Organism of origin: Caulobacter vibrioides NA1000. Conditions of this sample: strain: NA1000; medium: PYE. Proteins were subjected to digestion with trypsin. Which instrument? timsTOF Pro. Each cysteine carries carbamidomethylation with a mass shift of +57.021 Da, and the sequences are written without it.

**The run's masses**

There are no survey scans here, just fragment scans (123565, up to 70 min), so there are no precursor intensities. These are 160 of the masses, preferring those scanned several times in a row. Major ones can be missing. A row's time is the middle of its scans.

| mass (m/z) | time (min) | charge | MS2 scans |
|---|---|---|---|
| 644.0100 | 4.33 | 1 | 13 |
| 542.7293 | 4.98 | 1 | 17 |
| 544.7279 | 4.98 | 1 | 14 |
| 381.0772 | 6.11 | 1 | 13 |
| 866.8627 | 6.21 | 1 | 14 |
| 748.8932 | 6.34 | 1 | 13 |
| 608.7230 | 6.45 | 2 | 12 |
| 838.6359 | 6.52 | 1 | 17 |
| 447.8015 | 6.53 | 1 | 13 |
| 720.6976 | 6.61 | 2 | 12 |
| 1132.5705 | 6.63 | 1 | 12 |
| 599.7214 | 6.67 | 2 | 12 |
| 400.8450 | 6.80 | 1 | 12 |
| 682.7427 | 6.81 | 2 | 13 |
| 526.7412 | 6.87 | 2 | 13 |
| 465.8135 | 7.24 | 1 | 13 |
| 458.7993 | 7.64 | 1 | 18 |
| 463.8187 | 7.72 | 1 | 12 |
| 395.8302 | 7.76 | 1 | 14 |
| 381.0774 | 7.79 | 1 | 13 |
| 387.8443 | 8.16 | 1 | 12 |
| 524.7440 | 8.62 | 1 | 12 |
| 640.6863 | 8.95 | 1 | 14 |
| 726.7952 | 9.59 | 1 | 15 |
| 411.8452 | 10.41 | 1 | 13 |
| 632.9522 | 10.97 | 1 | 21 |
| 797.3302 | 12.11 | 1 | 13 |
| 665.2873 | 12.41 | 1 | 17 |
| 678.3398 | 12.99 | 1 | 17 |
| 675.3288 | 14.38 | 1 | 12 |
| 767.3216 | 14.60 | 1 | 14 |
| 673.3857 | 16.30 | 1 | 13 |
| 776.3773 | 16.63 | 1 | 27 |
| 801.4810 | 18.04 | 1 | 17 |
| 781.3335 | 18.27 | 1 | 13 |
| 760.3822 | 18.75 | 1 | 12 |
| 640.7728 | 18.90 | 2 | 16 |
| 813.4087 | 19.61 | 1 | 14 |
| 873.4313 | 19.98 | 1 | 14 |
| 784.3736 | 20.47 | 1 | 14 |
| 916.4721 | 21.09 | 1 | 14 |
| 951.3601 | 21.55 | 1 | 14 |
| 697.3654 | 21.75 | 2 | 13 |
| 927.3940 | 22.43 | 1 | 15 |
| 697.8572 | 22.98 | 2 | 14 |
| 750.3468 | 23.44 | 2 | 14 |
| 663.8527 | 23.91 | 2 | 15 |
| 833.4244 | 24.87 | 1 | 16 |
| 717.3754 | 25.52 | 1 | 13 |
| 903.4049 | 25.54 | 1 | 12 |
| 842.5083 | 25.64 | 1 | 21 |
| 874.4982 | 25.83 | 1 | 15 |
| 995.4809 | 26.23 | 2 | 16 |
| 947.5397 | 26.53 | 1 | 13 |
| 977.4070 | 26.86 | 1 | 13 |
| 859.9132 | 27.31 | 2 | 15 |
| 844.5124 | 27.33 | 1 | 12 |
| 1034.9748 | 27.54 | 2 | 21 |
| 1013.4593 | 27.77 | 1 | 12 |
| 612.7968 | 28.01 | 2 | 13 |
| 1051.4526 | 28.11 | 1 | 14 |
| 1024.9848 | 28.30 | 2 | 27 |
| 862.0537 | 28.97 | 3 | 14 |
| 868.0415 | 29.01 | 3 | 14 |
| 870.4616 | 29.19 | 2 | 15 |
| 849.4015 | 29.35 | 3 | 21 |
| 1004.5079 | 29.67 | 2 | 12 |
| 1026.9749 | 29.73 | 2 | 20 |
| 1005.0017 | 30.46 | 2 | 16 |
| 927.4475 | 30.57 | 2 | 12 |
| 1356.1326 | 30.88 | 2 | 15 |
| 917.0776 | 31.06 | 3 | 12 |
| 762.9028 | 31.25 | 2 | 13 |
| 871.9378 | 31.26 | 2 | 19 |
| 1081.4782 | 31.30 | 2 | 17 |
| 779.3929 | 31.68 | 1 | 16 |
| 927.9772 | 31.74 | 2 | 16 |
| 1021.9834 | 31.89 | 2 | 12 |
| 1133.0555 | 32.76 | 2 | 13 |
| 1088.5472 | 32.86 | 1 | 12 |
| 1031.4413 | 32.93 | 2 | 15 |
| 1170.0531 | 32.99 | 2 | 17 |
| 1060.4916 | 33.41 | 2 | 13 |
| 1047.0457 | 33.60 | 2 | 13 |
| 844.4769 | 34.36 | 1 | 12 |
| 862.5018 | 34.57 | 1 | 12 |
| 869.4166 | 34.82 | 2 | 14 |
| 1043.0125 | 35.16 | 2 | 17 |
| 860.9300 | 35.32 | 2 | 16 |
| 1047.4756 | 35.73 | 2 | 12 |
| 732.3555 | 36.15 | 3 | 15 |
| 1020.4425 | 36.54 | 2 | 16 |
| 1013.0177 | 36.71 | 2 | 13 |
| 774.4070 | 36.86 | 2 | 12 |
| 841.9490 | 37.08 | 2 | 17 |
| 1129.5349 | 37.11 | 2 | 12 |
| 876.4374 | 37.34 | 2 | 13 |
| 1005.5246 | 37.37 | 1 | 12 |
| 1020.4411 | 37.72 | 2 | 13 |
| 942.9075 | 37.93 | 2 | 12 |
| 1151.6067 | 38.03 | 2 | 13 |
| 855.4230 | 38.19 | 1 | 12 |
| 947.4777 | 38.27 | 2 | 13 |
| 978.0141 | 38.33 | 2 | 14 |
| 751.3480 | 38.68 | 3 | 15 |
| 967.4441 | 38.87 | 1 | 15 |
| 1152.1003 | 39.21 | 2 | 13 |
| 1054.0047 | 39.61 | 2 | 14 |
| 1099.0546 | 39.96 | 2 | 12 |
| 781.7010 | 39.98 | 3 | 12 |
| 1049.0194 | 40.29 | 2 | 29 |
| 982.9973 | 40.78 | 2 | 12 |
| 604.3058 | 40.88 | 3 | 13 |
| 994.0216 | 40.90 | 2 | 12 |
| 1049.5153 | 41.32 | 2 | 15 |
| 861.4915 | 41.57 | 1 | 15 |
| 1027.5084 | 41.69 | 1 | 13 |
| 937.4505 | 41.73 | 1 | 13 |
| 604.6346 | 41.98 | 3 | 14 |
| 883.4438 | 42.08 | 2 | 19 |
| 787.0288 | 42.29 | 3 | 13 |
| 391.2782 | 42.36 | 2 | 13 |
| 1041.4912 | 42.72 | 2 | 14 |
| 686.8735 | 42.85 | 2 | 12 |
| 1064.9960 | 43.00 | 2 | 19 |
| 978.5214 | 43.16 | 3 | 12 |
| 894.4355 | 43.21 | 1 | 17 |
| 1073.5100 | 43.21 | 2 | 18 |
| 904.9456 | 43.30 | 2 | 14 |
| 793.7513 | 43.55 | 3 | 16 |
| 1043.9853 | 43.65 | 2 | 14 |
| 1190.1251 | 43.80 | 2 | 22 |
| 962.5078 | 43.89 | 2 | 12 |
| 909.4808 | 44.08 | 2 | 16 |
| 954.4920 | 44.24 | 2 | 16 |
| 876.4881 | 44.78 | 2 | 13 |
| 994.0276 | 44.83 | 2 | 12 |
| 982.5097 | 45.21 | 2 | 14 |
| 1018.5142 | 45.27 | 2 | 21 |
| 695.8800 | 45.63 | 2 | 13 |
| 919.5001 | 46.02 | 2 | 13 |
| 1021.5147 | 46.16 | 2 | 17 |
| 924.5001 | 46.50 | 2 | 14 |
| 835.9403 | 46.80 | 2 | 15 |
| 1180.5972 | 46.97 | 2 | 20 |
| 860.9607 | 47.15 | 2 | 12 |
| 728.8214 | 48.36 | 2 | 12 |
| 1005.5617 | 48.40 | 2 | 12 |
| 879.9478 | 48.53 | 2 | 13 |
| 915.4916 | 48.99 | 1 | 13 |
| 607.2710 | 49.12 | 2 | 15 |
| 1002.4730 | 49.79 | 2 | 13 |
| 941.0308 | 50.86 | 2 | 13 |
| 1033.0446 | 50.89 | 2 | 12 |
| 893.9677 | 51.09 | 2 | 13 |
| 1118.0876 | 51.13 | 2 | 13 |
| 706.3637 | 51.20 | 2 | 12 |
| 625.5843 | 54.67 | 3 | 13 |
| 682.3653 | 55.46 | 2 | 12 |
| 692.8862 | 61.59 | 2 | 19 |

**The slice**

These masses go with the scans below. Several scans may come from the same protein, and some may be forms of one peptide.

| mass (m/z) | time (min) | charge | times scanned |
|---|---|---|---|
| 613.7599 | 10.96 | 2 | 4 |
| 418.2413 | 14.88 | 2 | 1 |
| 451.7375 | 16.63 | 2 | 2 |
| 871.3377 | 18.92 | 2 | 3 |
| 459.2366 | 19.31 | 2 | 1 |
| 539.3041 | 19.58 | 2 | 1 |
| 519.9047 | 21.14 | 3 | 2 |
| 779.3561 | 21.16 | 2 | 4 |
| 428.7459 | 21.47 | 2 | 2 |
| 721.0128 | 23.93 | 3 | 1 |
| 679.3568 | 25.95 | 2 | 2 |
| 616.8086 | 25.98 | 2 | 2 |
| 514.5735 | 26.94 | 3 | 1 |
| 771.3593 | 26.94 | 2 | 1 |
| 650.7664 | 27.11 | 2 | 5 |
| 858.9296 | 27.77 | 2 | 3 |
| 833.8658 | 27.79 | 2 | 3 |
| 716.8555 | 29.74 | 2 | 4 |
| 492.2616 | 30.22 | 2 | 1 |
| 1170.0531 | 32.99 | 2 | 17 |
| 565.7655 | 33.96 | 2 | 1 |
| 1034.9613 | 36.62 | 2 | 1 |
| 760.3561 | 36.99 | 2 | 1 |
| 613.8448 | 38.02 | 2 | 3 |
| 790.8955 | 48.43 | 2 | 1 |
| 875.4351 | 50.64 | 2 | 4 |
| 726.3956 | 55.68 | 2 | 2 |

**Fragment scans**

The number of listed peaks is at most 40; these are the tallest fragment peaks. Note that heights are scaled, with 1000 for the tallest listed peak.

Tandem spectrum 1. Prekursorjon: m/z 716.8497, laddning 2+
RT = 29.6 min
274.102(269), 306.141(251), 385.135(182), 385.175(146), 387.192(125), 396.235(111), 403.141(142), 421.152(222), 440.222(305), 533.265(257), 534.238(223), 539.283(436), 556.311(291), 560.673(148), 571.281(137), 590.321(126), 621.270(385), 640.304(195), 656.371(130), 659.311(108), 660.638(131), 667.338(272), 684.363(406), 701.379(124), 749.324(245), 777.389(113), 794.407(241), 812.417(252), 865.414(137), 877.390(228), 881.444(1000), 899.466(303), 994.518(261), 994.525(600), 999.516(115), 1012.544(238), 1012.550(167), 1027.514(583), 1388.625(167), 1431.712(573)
Call: QISNLQQSISDAE (prob. 90%)
Assignments:
421.152 y4
534.238 y5
621.270 y6
749.324 y7
877.390 y8
556.311 b5
684.363 b6
812.417 b7
899.466 b8
1012.544 b9
403.141 y4-18
539.283 b5-17
667.338 b6-17
794.407 b7-18
881.444 b8-18
994.525 b9-18
656.371 a6
274.102 int SDA

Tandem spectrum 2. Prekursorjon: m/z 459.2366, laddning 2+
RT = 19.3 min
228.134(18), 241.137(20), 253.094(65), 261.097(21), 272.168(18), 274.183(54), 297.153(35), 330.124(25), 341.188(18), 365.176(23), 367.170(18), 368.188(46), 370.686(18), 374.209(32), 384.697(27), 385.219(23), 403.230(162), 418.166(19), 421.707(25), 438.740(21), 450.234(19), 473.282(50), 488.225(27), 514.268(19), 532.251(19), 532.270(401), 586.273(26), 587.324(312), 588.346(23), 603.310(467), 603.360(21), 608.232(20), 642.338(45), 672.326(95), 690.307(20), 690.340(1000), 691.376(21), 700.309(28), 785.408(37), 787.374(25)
Call: GGLSAEEVR (prob. 99%)
Assignments:
274.183 y2
403.230 y3
532.270 y4
603.310 y5
690.340 y6
228.134 b3
385.219 y3-18
672.326 y6-18
785.408 y7-18
297.153 b4-18
368.188 b5-18
450.234 prec-18^2+

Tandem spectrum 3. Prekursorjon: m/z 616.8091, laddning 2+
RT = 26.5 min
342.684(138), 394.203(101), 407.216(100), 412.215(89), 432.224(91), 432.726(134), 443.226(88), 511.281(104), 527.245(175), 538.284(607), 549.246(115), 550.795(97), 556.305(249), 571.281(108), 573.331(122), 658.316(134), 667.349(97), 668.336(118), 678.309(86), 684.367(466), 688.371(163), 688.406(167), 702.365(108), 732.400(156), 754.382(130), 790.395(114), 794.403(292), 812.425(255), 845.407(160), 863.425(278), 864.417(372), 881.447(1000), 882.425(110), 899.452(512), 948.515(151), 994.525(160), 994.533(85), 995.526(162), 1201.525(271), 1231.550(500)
Against scan 1, this peptide measures about 200.08 Da lighter. Shared peaks include that scan's b5, b6, b7 and b8. Shifted by that mass: scan 1's y7 to 549.246 (y5 here).
Call: QISNLQQSISD (prob. 99%)
Assignments:
549.246 y5
790.395 y7
443.226 b4
556.305 b5
684.367 b6
812.425 b7
899.452 b8
667.349 b6-17
794.403 b7-18
881.447 b8-18
882.425 b8-17
994.533 b9-18
995.526 b9-17

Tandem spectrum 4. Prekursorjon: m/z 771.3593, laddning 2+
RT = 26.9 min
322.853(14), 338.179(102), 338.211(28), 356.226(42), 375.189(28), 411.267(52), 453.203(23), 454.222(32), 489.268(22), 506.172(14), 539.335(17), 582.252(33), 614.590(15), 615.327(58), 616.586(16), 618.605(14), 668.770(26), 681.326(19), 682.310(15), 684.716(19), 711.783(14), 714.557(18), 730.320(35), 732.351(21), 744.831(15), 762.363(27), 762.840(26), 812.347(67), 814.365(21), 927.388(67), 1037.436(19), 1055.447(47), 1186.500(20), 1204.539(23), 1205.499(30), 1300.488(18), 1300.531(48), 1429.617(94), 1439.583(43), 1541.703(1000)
Call: LKNMQDMVEDYR (prob. 99%)
Assignments:
338.179 y2
453.203 y3
582.252 y4
681.326 y5
812.347 y6
927.388 y7
1055.447 y8
1186.500 y9
1300.531 y10
356.226 b3
615.327 b5
1204.539 b10
1037.436 y8-18
762.363 prec-18^2+
762.840 prec-17^2+
1541.703 prec
506.172 int MQDM

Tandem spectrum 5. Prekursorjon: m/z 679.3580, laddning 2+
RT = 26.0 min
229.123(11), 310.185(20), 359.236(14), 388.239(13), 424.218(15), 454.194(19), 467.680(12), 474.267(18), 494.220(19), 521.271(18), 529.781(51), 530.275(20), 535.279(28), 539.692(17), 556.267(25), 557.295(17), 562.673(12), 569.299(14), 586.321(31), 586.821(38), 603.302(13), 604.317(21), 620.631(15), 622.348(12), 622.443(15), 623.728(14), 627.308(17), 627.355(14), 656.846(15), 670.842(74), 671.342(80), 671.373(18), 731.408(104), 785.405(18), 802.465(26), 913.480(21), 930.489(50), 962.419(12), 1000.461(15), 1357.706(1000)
Call: DALQQAKEDLAR (prob. 99%)
Assignments:
359.236 y3
474.267 y4
603.302 y5
731.408 y6
930.489 y8
529.781 y9^2+
586.321 y10^2+
556.267 b5
627.308 b6
785.405 y7-17
913.480 y8-17
521.271 y9-17^2+
670.842 prec-17^2+
1357.706 prec
586.821 y10^2+ M+1
671.342 prec-17^2+ M+1

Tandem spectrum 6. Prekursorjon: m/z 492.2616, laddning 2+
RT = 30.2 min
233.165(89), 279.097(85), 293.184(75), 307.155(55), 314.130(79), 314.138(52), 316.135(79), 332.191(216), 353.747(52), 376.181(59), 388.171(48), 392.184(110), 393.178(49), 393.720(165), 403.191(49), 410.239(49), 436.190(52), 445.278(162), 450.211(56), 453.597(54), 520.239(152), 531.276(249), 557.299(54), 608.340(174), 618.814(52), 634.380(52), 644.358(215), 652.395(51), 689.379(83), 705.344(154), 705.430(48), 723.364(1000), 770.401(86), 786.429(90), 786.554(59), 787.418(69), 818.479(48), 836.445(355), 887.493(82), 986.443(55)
Call: FIDYLQGK (prob. 99%)
Assignments:
332.191 y3
445.278 y4
608.340 y5
723.364 y6
836.445 y7
376.181 b3
705.344 y6-18
233.165 a2
279.097 int DY
520.239 int DYLQ

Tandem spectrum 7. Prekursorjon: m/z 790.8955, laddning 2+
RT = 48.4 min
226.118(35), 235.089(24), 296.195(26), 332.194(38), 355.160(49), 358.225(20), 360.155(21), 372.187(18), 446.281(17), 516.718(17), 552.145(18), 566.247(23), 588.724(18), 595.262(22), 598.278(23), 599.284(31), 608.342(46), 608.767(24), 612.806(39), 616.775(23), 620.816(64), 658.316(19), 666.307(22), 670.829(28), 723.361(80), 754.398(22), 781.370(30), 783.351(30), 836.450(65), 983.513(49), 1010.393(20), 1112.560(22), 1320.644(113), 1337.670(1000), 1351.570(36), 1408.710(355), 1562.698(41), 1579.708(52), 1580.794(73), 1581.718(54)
Compared with scan 6, this peptide measures about 597.27 Da heavier. Recurring here: that scan's y3, y5, y6 and y7.
Call: TAAPQEFIDYLQGK (prob. 99%)
Assignments:
332.194 y3
608.342 y5
723.361 y6
836.450 y7
983.513 y8
1112.560 y9
620.816 y10^2+
1337.670 y11
1408.710 y12
598.278 b6
1320.644 y11-17
226.118 b3-18
1580.794 prec
355.160 int PQE

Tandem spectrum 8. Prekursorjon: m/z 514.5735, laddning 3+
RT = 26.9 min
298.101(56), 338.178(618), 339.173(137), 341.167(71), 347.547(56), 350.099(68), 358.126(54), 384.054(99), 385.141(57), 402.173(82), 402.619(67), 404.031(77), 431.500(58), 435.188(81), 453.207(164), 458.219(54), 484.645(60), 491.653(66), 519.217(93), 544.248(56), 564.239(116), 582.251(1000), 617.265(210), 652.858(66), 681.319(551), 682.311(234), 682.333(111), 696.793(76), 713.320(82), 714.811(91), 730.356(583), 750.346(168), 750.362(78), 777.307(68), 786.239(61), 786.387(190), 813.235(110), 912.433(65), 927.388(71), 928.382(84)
Same neutral mass as scan 4, at another charge and at about the same time. Recurring here: that scan's y2, y3, y4, y5 and y7.
Call: LKNMQDMVEDYR (prob. 99%)
Assignments:
338.178 y2
453.207 y3
582.251 y4
681.319 y5
341.167 y5^2+
927.388 y7
714.811 y11^2+
730.356 b6
564.239 y4-18
519.217 y8-18^2+
713.320 b6-17

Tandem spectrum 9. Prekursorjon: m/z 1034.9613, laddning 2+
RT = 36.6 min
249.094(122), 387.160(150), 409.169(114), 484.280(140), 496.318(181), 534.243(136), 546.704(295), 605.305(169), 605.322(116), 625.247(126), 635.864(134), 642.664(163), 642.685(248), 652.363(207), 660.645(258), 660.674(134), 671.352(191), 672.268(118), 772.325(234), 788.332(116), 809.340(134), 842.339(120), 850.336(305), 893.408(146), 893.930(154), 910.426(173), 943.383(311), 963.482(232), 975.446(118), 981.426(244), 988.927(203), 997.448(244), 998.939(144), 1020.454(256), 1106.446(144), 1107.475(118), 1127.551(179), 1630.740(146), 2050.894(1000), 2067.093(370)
Call: IVVTTSSSGMYGNFGQSNYG (prob. 60%)
Assignments:
625.247 y6
772.325 y7
943.383 y9
1106.446 y10
963.482 b10
496.318 b5-18

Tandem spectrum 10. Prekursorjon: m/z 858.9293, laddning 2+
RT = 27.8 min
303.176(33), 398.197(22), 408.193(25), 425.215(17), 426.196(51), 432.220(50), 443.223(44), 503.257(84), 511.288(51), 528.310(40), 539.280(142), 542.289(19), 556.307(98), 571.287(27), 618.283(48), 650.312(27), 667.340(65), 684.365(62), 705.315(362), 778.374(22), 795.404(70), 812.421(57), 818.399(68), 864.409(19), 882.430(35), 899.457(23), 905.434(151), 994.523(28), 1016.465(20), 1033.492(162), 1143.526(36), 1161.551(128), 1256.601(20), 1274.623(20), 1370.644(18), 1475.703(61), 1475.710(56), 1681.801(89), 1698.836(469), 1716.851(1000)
Relative to scan 1, this peptide measures about 284.16 Da heavier. Shared peaks include that scan's b5, b6, b7 and b8. Moved by the same mass: scan 1's y4 to 705.315 (y6 here), y5 to 818.399 (y7 here), y6 to 905.434 (y8 here), y7 to 1033.492 (y9 here), y8 to 1161.551 (y10 here).
Call: QISNLQQSISDAEQR (prob. 99%)
Assignments:
303.176 y2
432.220 y3
503.257 y4
618.283 y5
705.315 y6
818.399 y7
905.434 y8
1033.492 y9
1161.551 y10
1274.623 y11
1475.710 y13
443.223 b4
556.307 b5
684.365 b6
812.421 b7
899.457 b8
1016.465 y9-17
1143.526 y10-18
1370.644 y12-18
425.215 b4-18
426.196 b4-17
539.280 b5-17
667.340 b6-17
795.404 b7-17
882.430 b8-17
994.523 b9-18
528.310 a5
1716.851 prec

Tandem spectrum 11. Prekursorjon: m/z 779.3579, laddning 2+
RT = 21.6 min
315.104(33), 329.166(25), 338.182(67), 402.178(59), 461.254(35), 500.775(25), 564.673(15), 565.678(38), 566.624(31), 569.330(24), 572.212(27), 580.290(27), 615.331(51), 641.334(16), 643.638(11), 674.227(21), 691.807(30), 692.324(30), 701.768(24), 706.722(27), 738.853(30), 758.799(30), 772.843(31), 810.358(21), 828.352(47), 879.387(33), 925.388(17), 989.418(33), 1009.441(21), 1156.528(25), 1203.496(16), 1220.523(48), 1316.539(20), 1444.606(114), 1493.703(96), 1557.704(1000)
Against scan 4, this peptide measures about 16.00 Da heavier. The peaks in common include that scan's b5 and y2. Moved by the same mass: scan 4's b10 to 1220.523, y6 to 828.352, y10 to 1316.539.
Call: LKNMQDM[Oxidation]VEDYR (prob. 75%)
Assignments:
338.182 y2
828.352 y6
1316.539 y10
1444.606 y11
615.331 b5
1220.523 b10
810.358 y6-18
879.387 y7-64
925.388 y7-18
1156.528 b10-64
1203.496 b10-17
1557.704 prec

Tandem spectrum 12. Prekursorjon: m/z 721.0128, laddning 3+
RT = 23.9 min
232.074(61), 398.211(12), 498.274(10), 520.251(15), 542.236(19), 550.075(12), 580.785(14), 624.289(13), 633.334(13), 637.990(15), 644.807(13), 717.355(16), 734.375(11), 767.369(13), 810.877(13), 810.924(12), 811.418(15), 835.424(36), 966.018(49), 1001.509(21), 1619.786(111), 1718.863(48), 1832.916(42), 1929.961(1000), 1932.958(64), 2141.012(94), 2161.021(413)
Call: CAPNVSVSVSTSHTTISGGGSR (prob. 90%)
Assignments:
520.251 y6
633.334 y7
734.375 y8
835.424 y9
580.785 y12^2+
717.355 y15^2+
1619.786 y17
1718.863 y18
1832.916 y19
1929.961 y20
232.074 b2
542.236 b5
2161.021 prec

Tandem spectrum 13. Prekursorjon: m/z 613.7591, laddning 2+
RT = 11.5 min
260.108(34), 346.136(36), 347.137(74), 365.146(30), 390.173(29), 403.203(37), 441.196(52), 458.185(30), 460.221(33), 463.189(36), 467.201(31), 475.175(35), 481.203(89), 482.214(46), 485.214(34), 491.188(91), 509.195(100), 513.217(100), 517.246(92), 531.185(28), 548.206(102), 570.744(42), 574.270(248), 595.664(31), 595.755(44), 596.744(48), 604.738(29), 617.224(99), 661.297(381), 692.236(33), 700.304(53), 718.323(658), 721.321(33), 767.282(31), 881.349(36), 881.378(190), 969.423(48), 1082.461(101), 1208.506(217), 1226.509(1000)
Call: SGGGSYGSGGGGGGGR (prob. 99%)
Assignments:
403.203 y5
460.221 y6
517.246 y7
574.270 y8
661.297 y9
718.323 y10
881.378 y11
441.196 y11^2+
513.217 y13^2+
1082.461 y14
346.136 b5
509.195 b6
767.282 b10
881.349 b12
700.304 y10-18
491.188 b6-18
548.206 b7-18
481.203 a6
1226.509 prec
365.146 int GGSY

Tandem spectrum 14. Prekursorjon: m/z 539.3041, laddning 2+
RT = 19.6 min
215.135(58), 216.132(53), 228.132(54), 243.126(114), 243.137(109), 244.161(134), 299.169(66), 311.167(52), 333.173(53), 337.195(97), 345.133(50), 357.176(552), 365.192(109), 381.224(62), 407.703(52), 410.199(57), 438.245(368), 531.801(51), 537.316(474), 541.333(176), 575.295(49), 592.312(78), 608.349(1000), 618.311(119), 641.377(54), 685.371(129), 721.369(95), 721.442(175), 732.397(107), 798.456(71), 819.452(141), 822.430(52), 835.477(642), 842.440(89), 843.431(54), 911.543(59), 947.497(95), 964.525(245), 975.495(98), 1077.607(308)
Call: IENIAVGHPK (prob. 99%)
Assignments:
244.161 y2
381.224 y3
438.245 y4
537.316 y5
608.349 y6
721.442 y7
835.477 y8
964.525 y9
243.137 b2
357.176 b3
947.497 y9-17
1077.607 prec
228.132 int NI
299.169 int NIA
365.192 int AVGH

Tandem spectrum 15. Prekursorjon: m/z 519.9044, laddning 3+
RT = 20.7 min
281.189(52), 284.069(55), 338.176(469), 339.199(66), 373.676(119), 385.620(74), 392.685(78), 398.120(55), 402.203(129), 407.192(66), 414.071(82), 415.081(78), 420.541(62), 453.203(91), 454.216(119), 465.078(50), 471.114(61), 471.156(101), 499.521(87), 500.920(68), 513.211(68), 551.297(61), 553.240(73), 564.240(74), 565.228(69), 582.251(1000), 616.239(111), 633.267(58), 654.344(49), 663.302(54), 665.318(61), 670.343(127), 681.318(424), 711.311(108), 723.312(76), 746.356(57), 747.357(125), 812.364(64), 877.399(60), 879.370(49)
Relative to scan 4, the neutral mass is about 15.99 Da heavier. The peaks in common include that scan's y2, y3, y4, y5 and y6.
Call: LKNM[Oxidation]QDMVEDYR (prob. 85%)
Assignments:
338.176 y2
453.203 y3
582.251 y4
681.318 y5
812.364 y6
746.356 b6
373.676 b6^2+
877.399 b7
564.240 y4-18
565.228 y4-17
663.302 y5-18
339.199 b3-17

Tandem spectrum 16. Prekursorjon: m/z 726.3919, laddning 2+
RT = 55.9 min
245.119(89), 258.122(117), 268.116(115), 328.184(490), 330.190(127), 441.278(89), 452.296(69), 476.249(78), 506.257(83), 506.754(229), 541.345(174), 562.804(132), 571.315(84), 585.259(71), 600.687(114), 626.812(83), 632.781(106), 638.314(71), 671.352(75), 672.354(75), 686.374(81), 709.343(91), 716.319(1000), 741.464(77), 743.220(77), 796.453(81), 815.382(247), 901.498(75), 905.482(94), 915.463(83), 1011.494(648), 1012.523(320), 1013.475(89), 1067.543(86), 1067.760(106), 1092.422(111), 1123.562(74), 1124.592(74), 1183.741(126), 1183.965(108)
Call: DVILPVVPMFHAN (prob. 60%)
Assignments:
716.319 y6
815.382 y7
1011.494 y9
506.257 y9^2+
1124.592 y10
562.804 y10^2+
328.184 b3
441.278 b4

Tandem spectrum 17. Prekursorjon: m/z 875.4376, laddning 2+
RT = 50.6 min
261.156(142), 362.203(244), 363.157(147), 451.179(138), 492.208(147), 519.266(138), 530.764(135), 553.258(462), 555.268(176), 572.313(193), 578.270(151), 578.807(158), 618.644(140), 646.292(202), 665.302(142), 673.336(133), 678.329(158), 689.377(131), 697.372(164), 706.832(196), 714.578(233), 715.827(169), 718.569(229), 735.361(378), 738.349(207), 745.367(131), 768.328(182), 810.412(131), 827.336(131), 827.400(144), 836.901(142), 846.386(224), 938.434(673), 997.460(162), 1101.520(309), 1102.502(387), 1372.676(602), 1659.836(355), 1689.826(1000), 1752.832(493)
Call: none found

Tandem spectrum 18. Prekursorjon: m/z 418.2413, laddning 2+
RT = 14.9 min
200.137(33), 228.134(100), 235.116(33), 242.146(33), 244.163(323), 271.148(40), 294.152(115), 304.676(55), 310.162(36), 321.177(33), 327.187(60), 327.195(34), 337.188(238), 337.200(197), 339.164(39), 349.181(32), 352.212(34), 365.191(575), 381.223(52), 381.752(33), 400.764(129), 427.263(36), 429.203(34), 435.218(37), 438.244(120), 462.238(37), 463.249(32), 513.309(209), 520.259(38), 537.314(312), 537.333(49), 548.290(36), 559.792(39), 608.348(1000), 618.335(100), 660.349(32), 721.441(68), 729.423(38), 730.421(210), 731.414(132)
Relative to scan 14, this peptide measures about 242.13 Da lighter. The peaks in common include scan 14's y2, y3, y4, y5, y6 and y7.
Call: NIAVGHPK (prob. 99%)
Assignments:
244.163 y2
381.223 y3
438.244 y4
537.314 y5
608.348 y6
304.676 y6^2+
721.441 y7
228.134 b2
200.137 a2
235.116 int HP
294.152 int VGH
365.191 int AVGH

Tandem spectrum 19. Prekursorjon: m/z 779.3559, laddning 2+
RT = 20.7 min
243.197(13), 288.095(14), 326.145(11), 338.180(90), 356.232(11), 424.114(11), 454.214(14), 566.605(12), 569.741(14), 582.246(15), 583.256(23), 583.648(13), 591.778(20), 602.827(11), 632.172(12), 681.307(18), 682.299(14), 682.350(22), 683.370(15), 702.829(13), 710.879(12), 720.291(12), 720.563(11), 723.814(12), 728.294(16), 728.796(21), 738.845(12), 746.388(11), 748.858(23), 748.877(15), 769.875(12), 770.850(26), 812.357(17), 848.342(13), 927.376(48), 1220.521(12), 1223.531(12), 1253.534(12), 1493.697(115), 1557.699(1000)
Same neutral mass as scan 15, in a different charge state and at about the same time. The peaks in common include scan 15's y2, y4, y5 and y6.
Call: LKNM[Oxidation]QDMVEDYR (prob. 90%)
Assignments:
338.180 y2
582.246 y4
681.307 y5
812.357 y6
927.376 y7
356.232 b3
1220.521 b10
682.350 b6-64
770.850 prec-17^2+
1557.699 prec

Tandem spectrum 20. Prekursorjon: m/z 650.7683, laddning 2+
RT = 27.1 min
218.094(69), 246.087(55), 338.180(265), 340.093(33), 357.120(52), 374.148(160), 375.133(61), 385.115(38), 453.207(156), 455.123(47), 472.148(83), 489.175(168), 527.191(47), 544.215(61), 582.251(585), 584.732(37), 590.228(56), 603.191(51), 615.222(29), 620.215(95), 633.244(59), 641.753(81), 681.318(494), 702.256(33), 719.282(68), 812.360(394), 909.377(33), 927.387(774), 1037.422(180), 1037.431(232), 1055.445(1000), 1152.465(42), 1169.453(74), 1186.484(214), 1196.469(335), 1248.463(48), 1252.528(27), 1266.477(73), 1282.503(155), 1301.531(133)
Relative to scan 8, this peptide measures about 241.18 Da lighter. The peaks in common include that scan's y2, y3, y4, y5 and y7. Shifted by that mass: scan 8's b6 to 489.175 (b4 here).
Call: NMQDMVEDYR (prob. 99%)
Assignments:
338.180 y2
453.207 y3
582.251 y4
681.318 y5
812.360 y6
927.387 y7
1055.445 y8
1186.484 y9
246.087 b2
374.148 b3
489.175 b4
620.215 b5
719.282 b6
909.377 y7-18
1037.431 y8-18
1169.453 y9-17
357.120 b3-17
472.148 b4-17
603.191 b5-17
702.256 b6-17
218.094 a2
375.133 int MQD

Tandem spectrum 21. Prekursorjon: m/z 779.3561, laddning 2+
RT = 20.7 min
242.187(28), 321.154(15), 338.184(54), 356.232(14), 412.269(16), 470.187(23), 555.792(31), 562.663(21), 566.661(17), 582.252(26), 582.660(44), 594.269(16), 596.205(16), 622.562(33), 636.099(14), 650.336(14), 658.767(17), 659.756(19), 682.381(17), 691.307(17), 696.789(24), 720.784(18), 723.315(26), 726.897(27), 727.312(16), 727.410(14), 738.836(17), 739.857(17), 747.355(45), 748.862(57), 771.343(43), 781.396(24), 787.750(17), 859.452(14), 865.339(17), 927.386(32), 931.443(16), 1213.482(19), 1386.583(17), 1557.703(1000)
The same precursor as scan 19 and at about the same time. Recurring here: that scan's b3, y2, y4 and y7.
Call: LKNM[Oxidation]QDMVEDYR (prob. 65%)
Assignments:
338.184 y2
582.252 y4
927.386 y7
658.767 y10^2+
242.187 b2
356.232 b3
321.154 y2-17
747.355 prec-64^2+
1557.703 prec

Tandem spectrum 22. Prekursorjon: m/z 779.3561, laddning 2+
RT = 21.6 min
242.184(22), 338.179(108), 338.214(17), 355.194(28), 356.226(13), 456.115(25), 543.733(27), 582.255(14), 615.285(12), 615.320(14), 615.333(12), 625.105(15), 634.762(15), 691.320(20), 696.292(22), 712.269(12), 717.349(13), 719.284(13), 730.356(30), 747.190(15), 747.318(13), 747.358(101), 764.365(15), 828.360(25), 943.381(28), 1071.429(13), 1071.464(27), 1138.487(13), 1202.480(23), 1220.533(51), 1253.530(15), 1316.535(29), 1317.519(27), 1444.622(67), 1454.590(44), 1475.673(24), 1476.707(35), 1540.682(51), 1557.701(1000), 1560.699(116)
The same precursor as scan 19. A modification may sit on another residue here, which would move the fragments between the two sites. Shared peaks include that scan's b3, b10, y2 and y4.
Call: LKNMQDM[Oxidation]VEDYR (prob. 99%)
Assignments:
338.179 y2
582.255 y4
828.360 y6
943.381 y7
1071.429 y8
1202.480 y9
1316.535 y10
1444.622 y11
242.184 b2
356.226 b3
615.333 b5
730.356 b6
1220.533 b10
1138.487 y9-64
338.214 b3-18
747.358 prec-64^2+
1557.701 prec

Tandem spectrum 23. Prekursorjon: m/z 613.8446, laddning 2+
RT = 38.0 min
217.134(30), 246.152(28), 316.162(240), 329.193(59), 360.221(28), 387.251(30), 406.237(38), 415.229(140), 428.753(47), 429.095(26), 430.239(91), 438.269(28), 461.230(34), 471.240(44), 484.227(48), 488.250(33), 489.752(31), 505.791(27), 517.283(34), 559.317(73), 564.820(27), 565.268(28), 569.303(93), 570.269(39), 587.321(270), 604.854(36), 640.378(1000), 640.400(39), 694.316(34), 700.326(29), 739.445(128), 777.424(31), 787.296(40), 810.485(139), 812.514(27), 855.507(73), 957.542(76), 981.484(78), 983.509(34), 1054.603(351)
Call: ATPFAVPITPGR (prob. 99%)
Assignments:
329.193 y3
430.239 y4
640.378 y6
739.445 y7
810.485 y8
957.542 y9
1054.603 y10
488.250 b5
587.321 b6
569.303 b6-18

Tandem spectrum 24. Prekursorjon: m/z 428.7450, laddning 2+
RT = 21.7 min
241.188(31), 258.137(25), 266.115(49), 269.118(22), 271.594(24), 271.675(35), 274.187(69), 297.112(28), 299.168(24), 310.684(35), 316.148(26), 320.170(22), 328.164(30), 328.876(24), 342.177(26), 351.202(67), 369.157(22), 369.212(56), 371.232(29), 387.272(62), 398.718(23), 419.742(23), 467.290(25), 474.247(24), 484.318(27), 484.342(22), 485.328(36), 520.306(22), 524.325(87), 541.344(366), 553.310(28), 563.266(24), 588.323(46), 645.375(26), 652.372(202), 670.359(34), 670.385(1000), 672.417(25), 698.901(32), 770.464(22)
Call: SVEGPIVR (prob. 99%)
Assignments:
274.187 y2
387.272 y3
484.318 y4
541.344 y5
670.385 y6
316.148 b3
467.290 y4-17
524.325 y5-17
652.372 y6-18
419.742 prec-18^2+

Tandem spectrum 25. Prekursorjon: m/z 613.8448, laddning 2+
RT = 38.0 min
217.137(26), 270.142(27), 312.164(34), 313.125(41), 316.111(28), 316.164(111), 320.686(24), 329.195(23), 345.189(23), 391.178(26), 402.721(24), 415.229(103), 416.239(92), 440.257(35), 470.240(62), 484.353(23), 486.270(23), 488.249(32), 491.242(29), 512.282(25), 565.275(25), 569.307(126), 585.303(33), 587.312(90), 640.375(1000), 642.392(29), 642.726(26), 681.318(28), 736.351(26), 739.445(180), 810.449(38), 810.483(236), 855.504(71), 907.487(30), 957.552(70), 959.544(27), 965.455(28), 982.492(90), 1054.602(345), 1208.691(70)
Same precursor as scan 23 and at about the same time. Recurring here: scan 23's b5, b6, y3, y6, y7, y8, y9 and y10.
Call: ATPFAVPITPGR (prob. 99%)
Assignments:
329.195 y3
640.375 y6
739.445 y7
810.483 y8
957.552 y9
1054.602 y10
270.142 b3
488.249 b5
587.312 b6
312.164 y3-17
470.240 b5-18
569.307 b6-18
316.164 int PFA
512.282 int PFAVP

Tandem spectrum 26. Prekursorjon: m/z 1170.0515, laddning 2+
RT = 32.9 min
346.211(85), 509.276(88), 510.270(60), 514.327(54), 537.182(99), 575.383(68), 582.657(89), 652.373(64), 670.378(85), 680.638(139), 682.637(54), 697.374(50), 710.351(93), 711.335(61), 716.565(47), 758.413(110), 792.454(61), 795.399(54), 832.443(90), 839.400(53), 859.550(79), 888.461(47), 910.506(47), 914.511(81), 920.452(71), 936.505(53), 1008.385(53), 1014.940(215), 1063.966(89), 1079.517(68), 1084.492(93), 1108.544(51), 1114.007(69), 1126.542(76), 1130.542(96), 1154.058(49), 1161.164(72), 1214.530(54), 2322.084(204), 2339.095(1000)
Call: IVVTTSSSGMYGNFGQSNYGAAK (prob. 90%)
Assignments:
346.211 y4
509.276 y5
710.351 y7
1063.966 y21^2+
514.327 b5
832.443 b9
1126.542 b11
670.378 b7-18
1108.544 b11-18

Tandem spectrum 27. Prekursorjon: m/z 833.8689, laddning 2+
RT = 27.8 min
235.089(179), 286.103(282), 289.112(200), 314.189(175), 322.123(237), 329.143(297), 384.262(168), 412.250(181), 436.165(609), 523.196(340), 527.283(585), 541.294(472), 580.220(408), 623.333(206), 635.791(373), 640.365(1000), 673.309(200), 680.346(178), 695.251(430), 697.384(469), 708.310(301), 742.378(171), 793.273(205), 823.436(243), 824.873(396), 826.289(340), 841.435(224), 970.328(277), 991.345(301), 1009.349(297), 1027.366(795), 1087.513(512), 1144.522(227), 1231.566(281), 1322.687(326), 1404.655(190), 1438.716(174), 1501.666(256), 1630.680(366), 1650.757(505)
Call: VVVNDLGGSMDGSGGSSE (prob. 99%)
Assignments:
235.089 y2
322.123 y3
436.165 y5
523.196 y6
580.220 y7
695.251 y8
826.289 y9
970.328 y11
1027.366 y12
412.250 b4
527.283 b5
640.365 b6
697.384 b7
841.435 b9
1087.513 b11
1144.522 b12
1231.566 b13
1009.349 y12-18
623.333 b6-17
823.436 b9-18
1501.666 b17-18
824.873 prec-18^2+
289.112 int SGGS
329.143 int VND

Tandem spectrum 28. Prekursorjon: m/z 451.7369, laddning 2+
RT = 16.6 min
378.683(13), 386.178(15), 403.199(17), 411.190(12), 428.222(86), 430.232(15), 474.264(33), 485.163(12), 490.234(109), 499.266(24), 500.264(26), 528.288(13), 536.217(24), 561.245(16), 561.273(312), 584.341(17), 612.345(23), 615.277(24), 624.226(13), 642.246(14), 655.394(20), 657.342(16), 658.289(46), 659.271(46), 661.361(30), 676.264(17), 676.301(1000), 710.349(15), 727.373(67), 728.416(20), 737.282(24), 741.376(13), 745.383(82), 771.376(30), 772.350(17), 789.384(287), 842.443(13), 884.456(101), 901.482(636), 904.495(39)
Call: LLDASNNR (prob. 99%)
Assignments:
403.199 y3
490.234 y4
561.273 y5
676.301 y6
789.384 y7
500.264 b5
386.178 y3-17
658.289 y6-18
659.271 y6-17
771.376 y7-18
772.350 y7-17
710.349 b7-18

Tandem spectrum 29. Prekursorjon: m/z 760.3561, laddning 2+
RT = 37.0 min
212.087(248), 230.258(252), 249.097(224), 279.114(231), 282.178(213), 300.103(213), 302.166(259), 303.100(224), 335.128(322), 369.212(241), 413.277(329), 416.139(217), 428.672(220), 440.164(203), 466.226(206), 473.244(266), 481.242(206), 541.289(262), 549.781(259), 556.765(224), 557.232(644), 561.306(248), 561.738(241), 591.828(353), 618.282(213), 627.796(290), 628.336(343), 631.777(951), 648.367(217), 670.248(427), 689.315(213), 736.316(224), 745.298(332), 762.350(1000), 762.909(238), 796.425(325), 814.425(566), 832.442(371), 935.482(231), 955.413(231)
Call: IVVTTSSSGMYGNFG (prob. 80%)
Assignments:
557.232 y5
745.298 y7
413.277 b4
832.442 b9
814.425 b9-18

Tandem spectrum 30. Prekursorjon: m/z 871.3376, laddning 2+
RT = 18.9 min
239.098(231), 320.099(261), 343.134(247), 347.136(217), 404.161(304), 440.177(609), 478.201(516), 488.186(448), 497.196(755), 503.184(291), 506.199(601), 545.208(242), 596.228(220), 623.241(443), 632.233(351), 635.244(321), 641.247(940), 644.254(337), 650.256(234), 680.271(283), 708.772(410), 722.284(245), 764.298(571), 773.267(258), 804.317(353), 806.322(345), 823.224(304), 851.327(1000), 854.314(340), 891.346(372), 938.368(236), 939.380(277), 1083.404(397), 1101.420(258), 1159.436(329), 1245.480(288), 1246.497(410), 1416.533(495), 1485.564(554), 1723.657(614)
Call: GGGGGGYGSGGSSYGSGGGSYG (prob. 99%)
Assignments:
239.098 y2
440.177 y5
497.196 y6
641.247 y8
804.317 y9
891.346 y10
343.134 b6
506.199 b7
650.256 b9
764.298 b11
851.327 b12
938.368 b13
1101.420 b14
1245.480 b16
1416.533 b19
623.241 y8-18
488.186 b7-18
545.208 b8-18
632.233 b9-18
1083.404 b14-18
1485.564 b20-18
478.201 a7

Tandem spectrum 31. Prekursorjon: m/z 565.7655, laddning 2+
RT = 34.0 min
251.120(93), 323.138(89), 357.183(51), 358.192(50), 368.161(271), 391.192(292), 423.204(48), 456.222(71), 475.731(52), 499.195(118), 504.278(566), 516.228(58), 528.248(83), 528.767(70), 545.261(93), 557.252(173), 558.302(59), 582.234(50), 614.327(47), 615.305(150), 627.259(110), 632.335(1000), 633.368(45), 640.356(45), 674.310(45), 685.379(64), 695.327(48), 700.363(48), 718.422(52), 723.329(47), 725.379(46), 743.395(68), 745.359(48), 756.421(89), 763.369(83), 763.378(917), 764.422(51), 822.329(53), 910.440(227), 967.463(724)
Call: YGFMQITDR (prob. 99%)
Assignments:
391.192 y3
504.278 y4
632.335 y5
763.378 y6
910.440 y7
967.463 y8
368.161 b3
499.195 b4
627.259 b5
614.327 y5-18
615.305 y5-17
745.359 y6-18
557.252 prec-17^2+

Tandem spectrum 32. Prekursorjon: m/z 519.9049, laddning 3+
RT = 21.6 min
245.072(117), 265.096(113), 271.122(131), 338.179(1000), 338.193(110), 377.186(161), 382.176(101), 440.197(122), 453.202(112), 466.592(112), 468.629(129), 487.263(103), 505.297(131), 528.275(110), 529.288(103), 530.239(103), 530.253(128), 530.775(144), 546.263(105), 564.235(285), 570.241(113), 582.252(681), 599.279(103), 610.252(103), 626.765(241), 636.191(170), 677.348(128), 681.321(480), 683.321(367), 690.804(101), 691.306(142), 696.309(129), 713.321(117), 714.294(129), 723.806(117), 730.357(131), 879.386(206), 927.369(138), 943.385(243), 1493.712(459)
The same precursor as scan 15. A modification may sit on another residue here, which would move the fragments between the two sites. The peaks in common include that scan's y2, y3, y4 and y5.
Call: LKNMQDM[Oxidation]VEDYR (prob. 99%)
Assignments:
338.179 y2
453.202 y3
582.252 y4
681.321 y5
943.385 y7
487.263 b4
730.357 b6
564.235 y4-18
879.386 y7-64
714.294 y11-17^2+
713.321 b6-17

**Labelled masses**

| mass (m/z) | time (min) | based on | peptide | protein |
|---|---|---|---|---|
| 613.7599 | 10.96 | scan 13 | SGGGSYGSGGGGGGGR | KRT1 of Homo sapiens (or a close relative), a contaminant |
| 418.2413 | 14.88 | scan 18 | NIAVGHPK | 3-methylmercaptopropionyl-CoA ligase (A0A0H3C895) |
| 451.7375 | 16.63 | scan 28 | LLDASNNR | rpsG |
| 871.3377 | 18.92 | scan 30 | GGGGGGYGSGGSSYGSGGGSYG | KRT1 of Homo sapiens (or a close relative), a contaminant |
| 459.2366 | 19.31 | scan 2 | GGLSAEEVR | Short-chain alcohol dehydrogenase (A0A0H3C9R0) |
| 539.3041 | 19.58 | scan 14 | IENIAVGHPK | 3-methylmercaptopropionyl-CoA ligase (A0A0H3C895) |
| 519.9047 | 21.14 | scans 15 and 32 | LKNMQDM[Oxidation]VEDYR | KRT1 of Homo sapiens (or a close relative), a contaminant |
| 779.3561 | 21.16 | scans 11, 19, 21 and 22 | LKNMQDM[Oxidation]VEDYR | KRT1 of Homo sapiens (or a close relative), a contaminant |
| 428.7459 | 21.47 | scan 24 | SVEGPIVR | 3-methylmercaptopropionyl-CoA ligase (A0A0H3C895) |
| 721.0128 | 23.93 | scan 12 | CAPNVSVSVSTSHTTISGGGSR | KRT1 of Homo sapiens (or a close relative), a contaminant |
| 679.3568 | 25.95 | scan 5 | DALQQAKEDLAR | KRT1 of Homo sapiens (or a close relative), a contaminant |
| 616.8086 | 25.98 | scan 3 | QISNLQQSISD | KRT1 of Homo sapiens (or a close relative), a contaminant |
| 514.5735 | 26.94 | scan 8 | LKNMQDMVEDYR | KRT1 of Homo sapiens (or a close relative), a contaminant |
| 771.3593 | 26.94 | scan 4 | LKNMQDMVEDYR | KRT1 of Homo sapiens (or a close relative), a contaminant |
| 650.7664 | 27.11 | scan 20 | NMQDMVEDYR | KRT1 of Homo sapiens (or a close relative), a contaminant |
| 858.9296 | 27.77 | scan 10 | QISNLQQSISDAEQR | KRT1 of Homo sapiens (or a close relative), a contaminant |
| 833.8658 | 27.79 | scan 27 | VVVNDLGGSMDGSGGSSE | Short-chain alcohol dehydrogenase (A0A0H3C9R0) |
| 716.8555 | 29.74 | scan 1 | QISNLQQSISDAE | KRT1 of Homo sapiens (or a close relative), a contaminant |
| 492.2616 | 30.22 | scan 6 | FIDYLQGK | 3-methylmercaptopropionyl-CoA ligase (A0A0H3C895) |
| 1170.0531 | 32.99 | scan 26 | IVVTTSSSGMYGNFGQSNYGAAK | Short-chain alcohol dehydrogenase (A0A0H3C9R0) |
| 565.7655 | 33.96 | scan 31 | YGFMQITDR | 3-methylmercaptopropionyl-CoA ligase (A0A0H3C895) |
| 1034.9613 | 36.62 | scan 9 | IVVTTSSSGMYGNFGQSNYG (uncertain) | Short-chain alcohol dehydrogenase (A0A0H3C9R0), if the peptide is right |
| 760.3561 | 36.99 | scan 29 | IVVTTSSSGMYGNFG (uncertain) | Short-chain alcohol dehydrogenase (A0A0H3C9R0), if the peptide is right |
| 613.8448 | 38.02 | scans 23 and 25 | ATPFAVPITPGR | 3-methylmercaptopropionyl-CoA ligase (A0A0H3C895) |
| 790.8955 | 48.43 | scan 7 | TAAPQEFIDYLQGK | 3-methylmercaptopropionyl-CoA ligase (A0A0H3C895) |
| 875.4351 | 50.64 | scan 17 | unlabelled | - |
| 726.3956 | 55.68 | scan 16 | DVILPVVPMFHAN (uncertain) | 3-methylmercaptopropionyl-CoA ligase (A0A0H3C895), if the peptide is right |

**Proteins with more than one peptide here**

- Scans 1, 3, 4, 5, 8, 10, 12, 13, 15, 19, 20, 22, 30 and 32: 9 peptides of Keratin, type II cytoskeletal 1 (KRT1, P04264, Homo sapiens), a common contaminant. These scans cover residues 256-267, 418-432, 449-460 and 497-549 of its 644 residues. Scans 11 and 21 may belong here too.
- Scans 2, 26 and 27: 3 peptides of Short-chain alcohol dehydrogenase (CCNA_02178, A0A0H3C9R0). These scans cover residues 35-52, 148-170 and 261-269 of its 301 residues. Scans 9 and 29 may belong here too.
- Scans 6, 7, 14, 18, 23, 24, 25 and 31: 7 peptides of 3-methylmercaptopropionyl-CoA ligase (CCNA_00970, A0A0H3C895). These scans cover residues 32-39, 433-441, 458-467, 496-509 and 724-735 of its 1006 residues. Scan 16 may belong here too.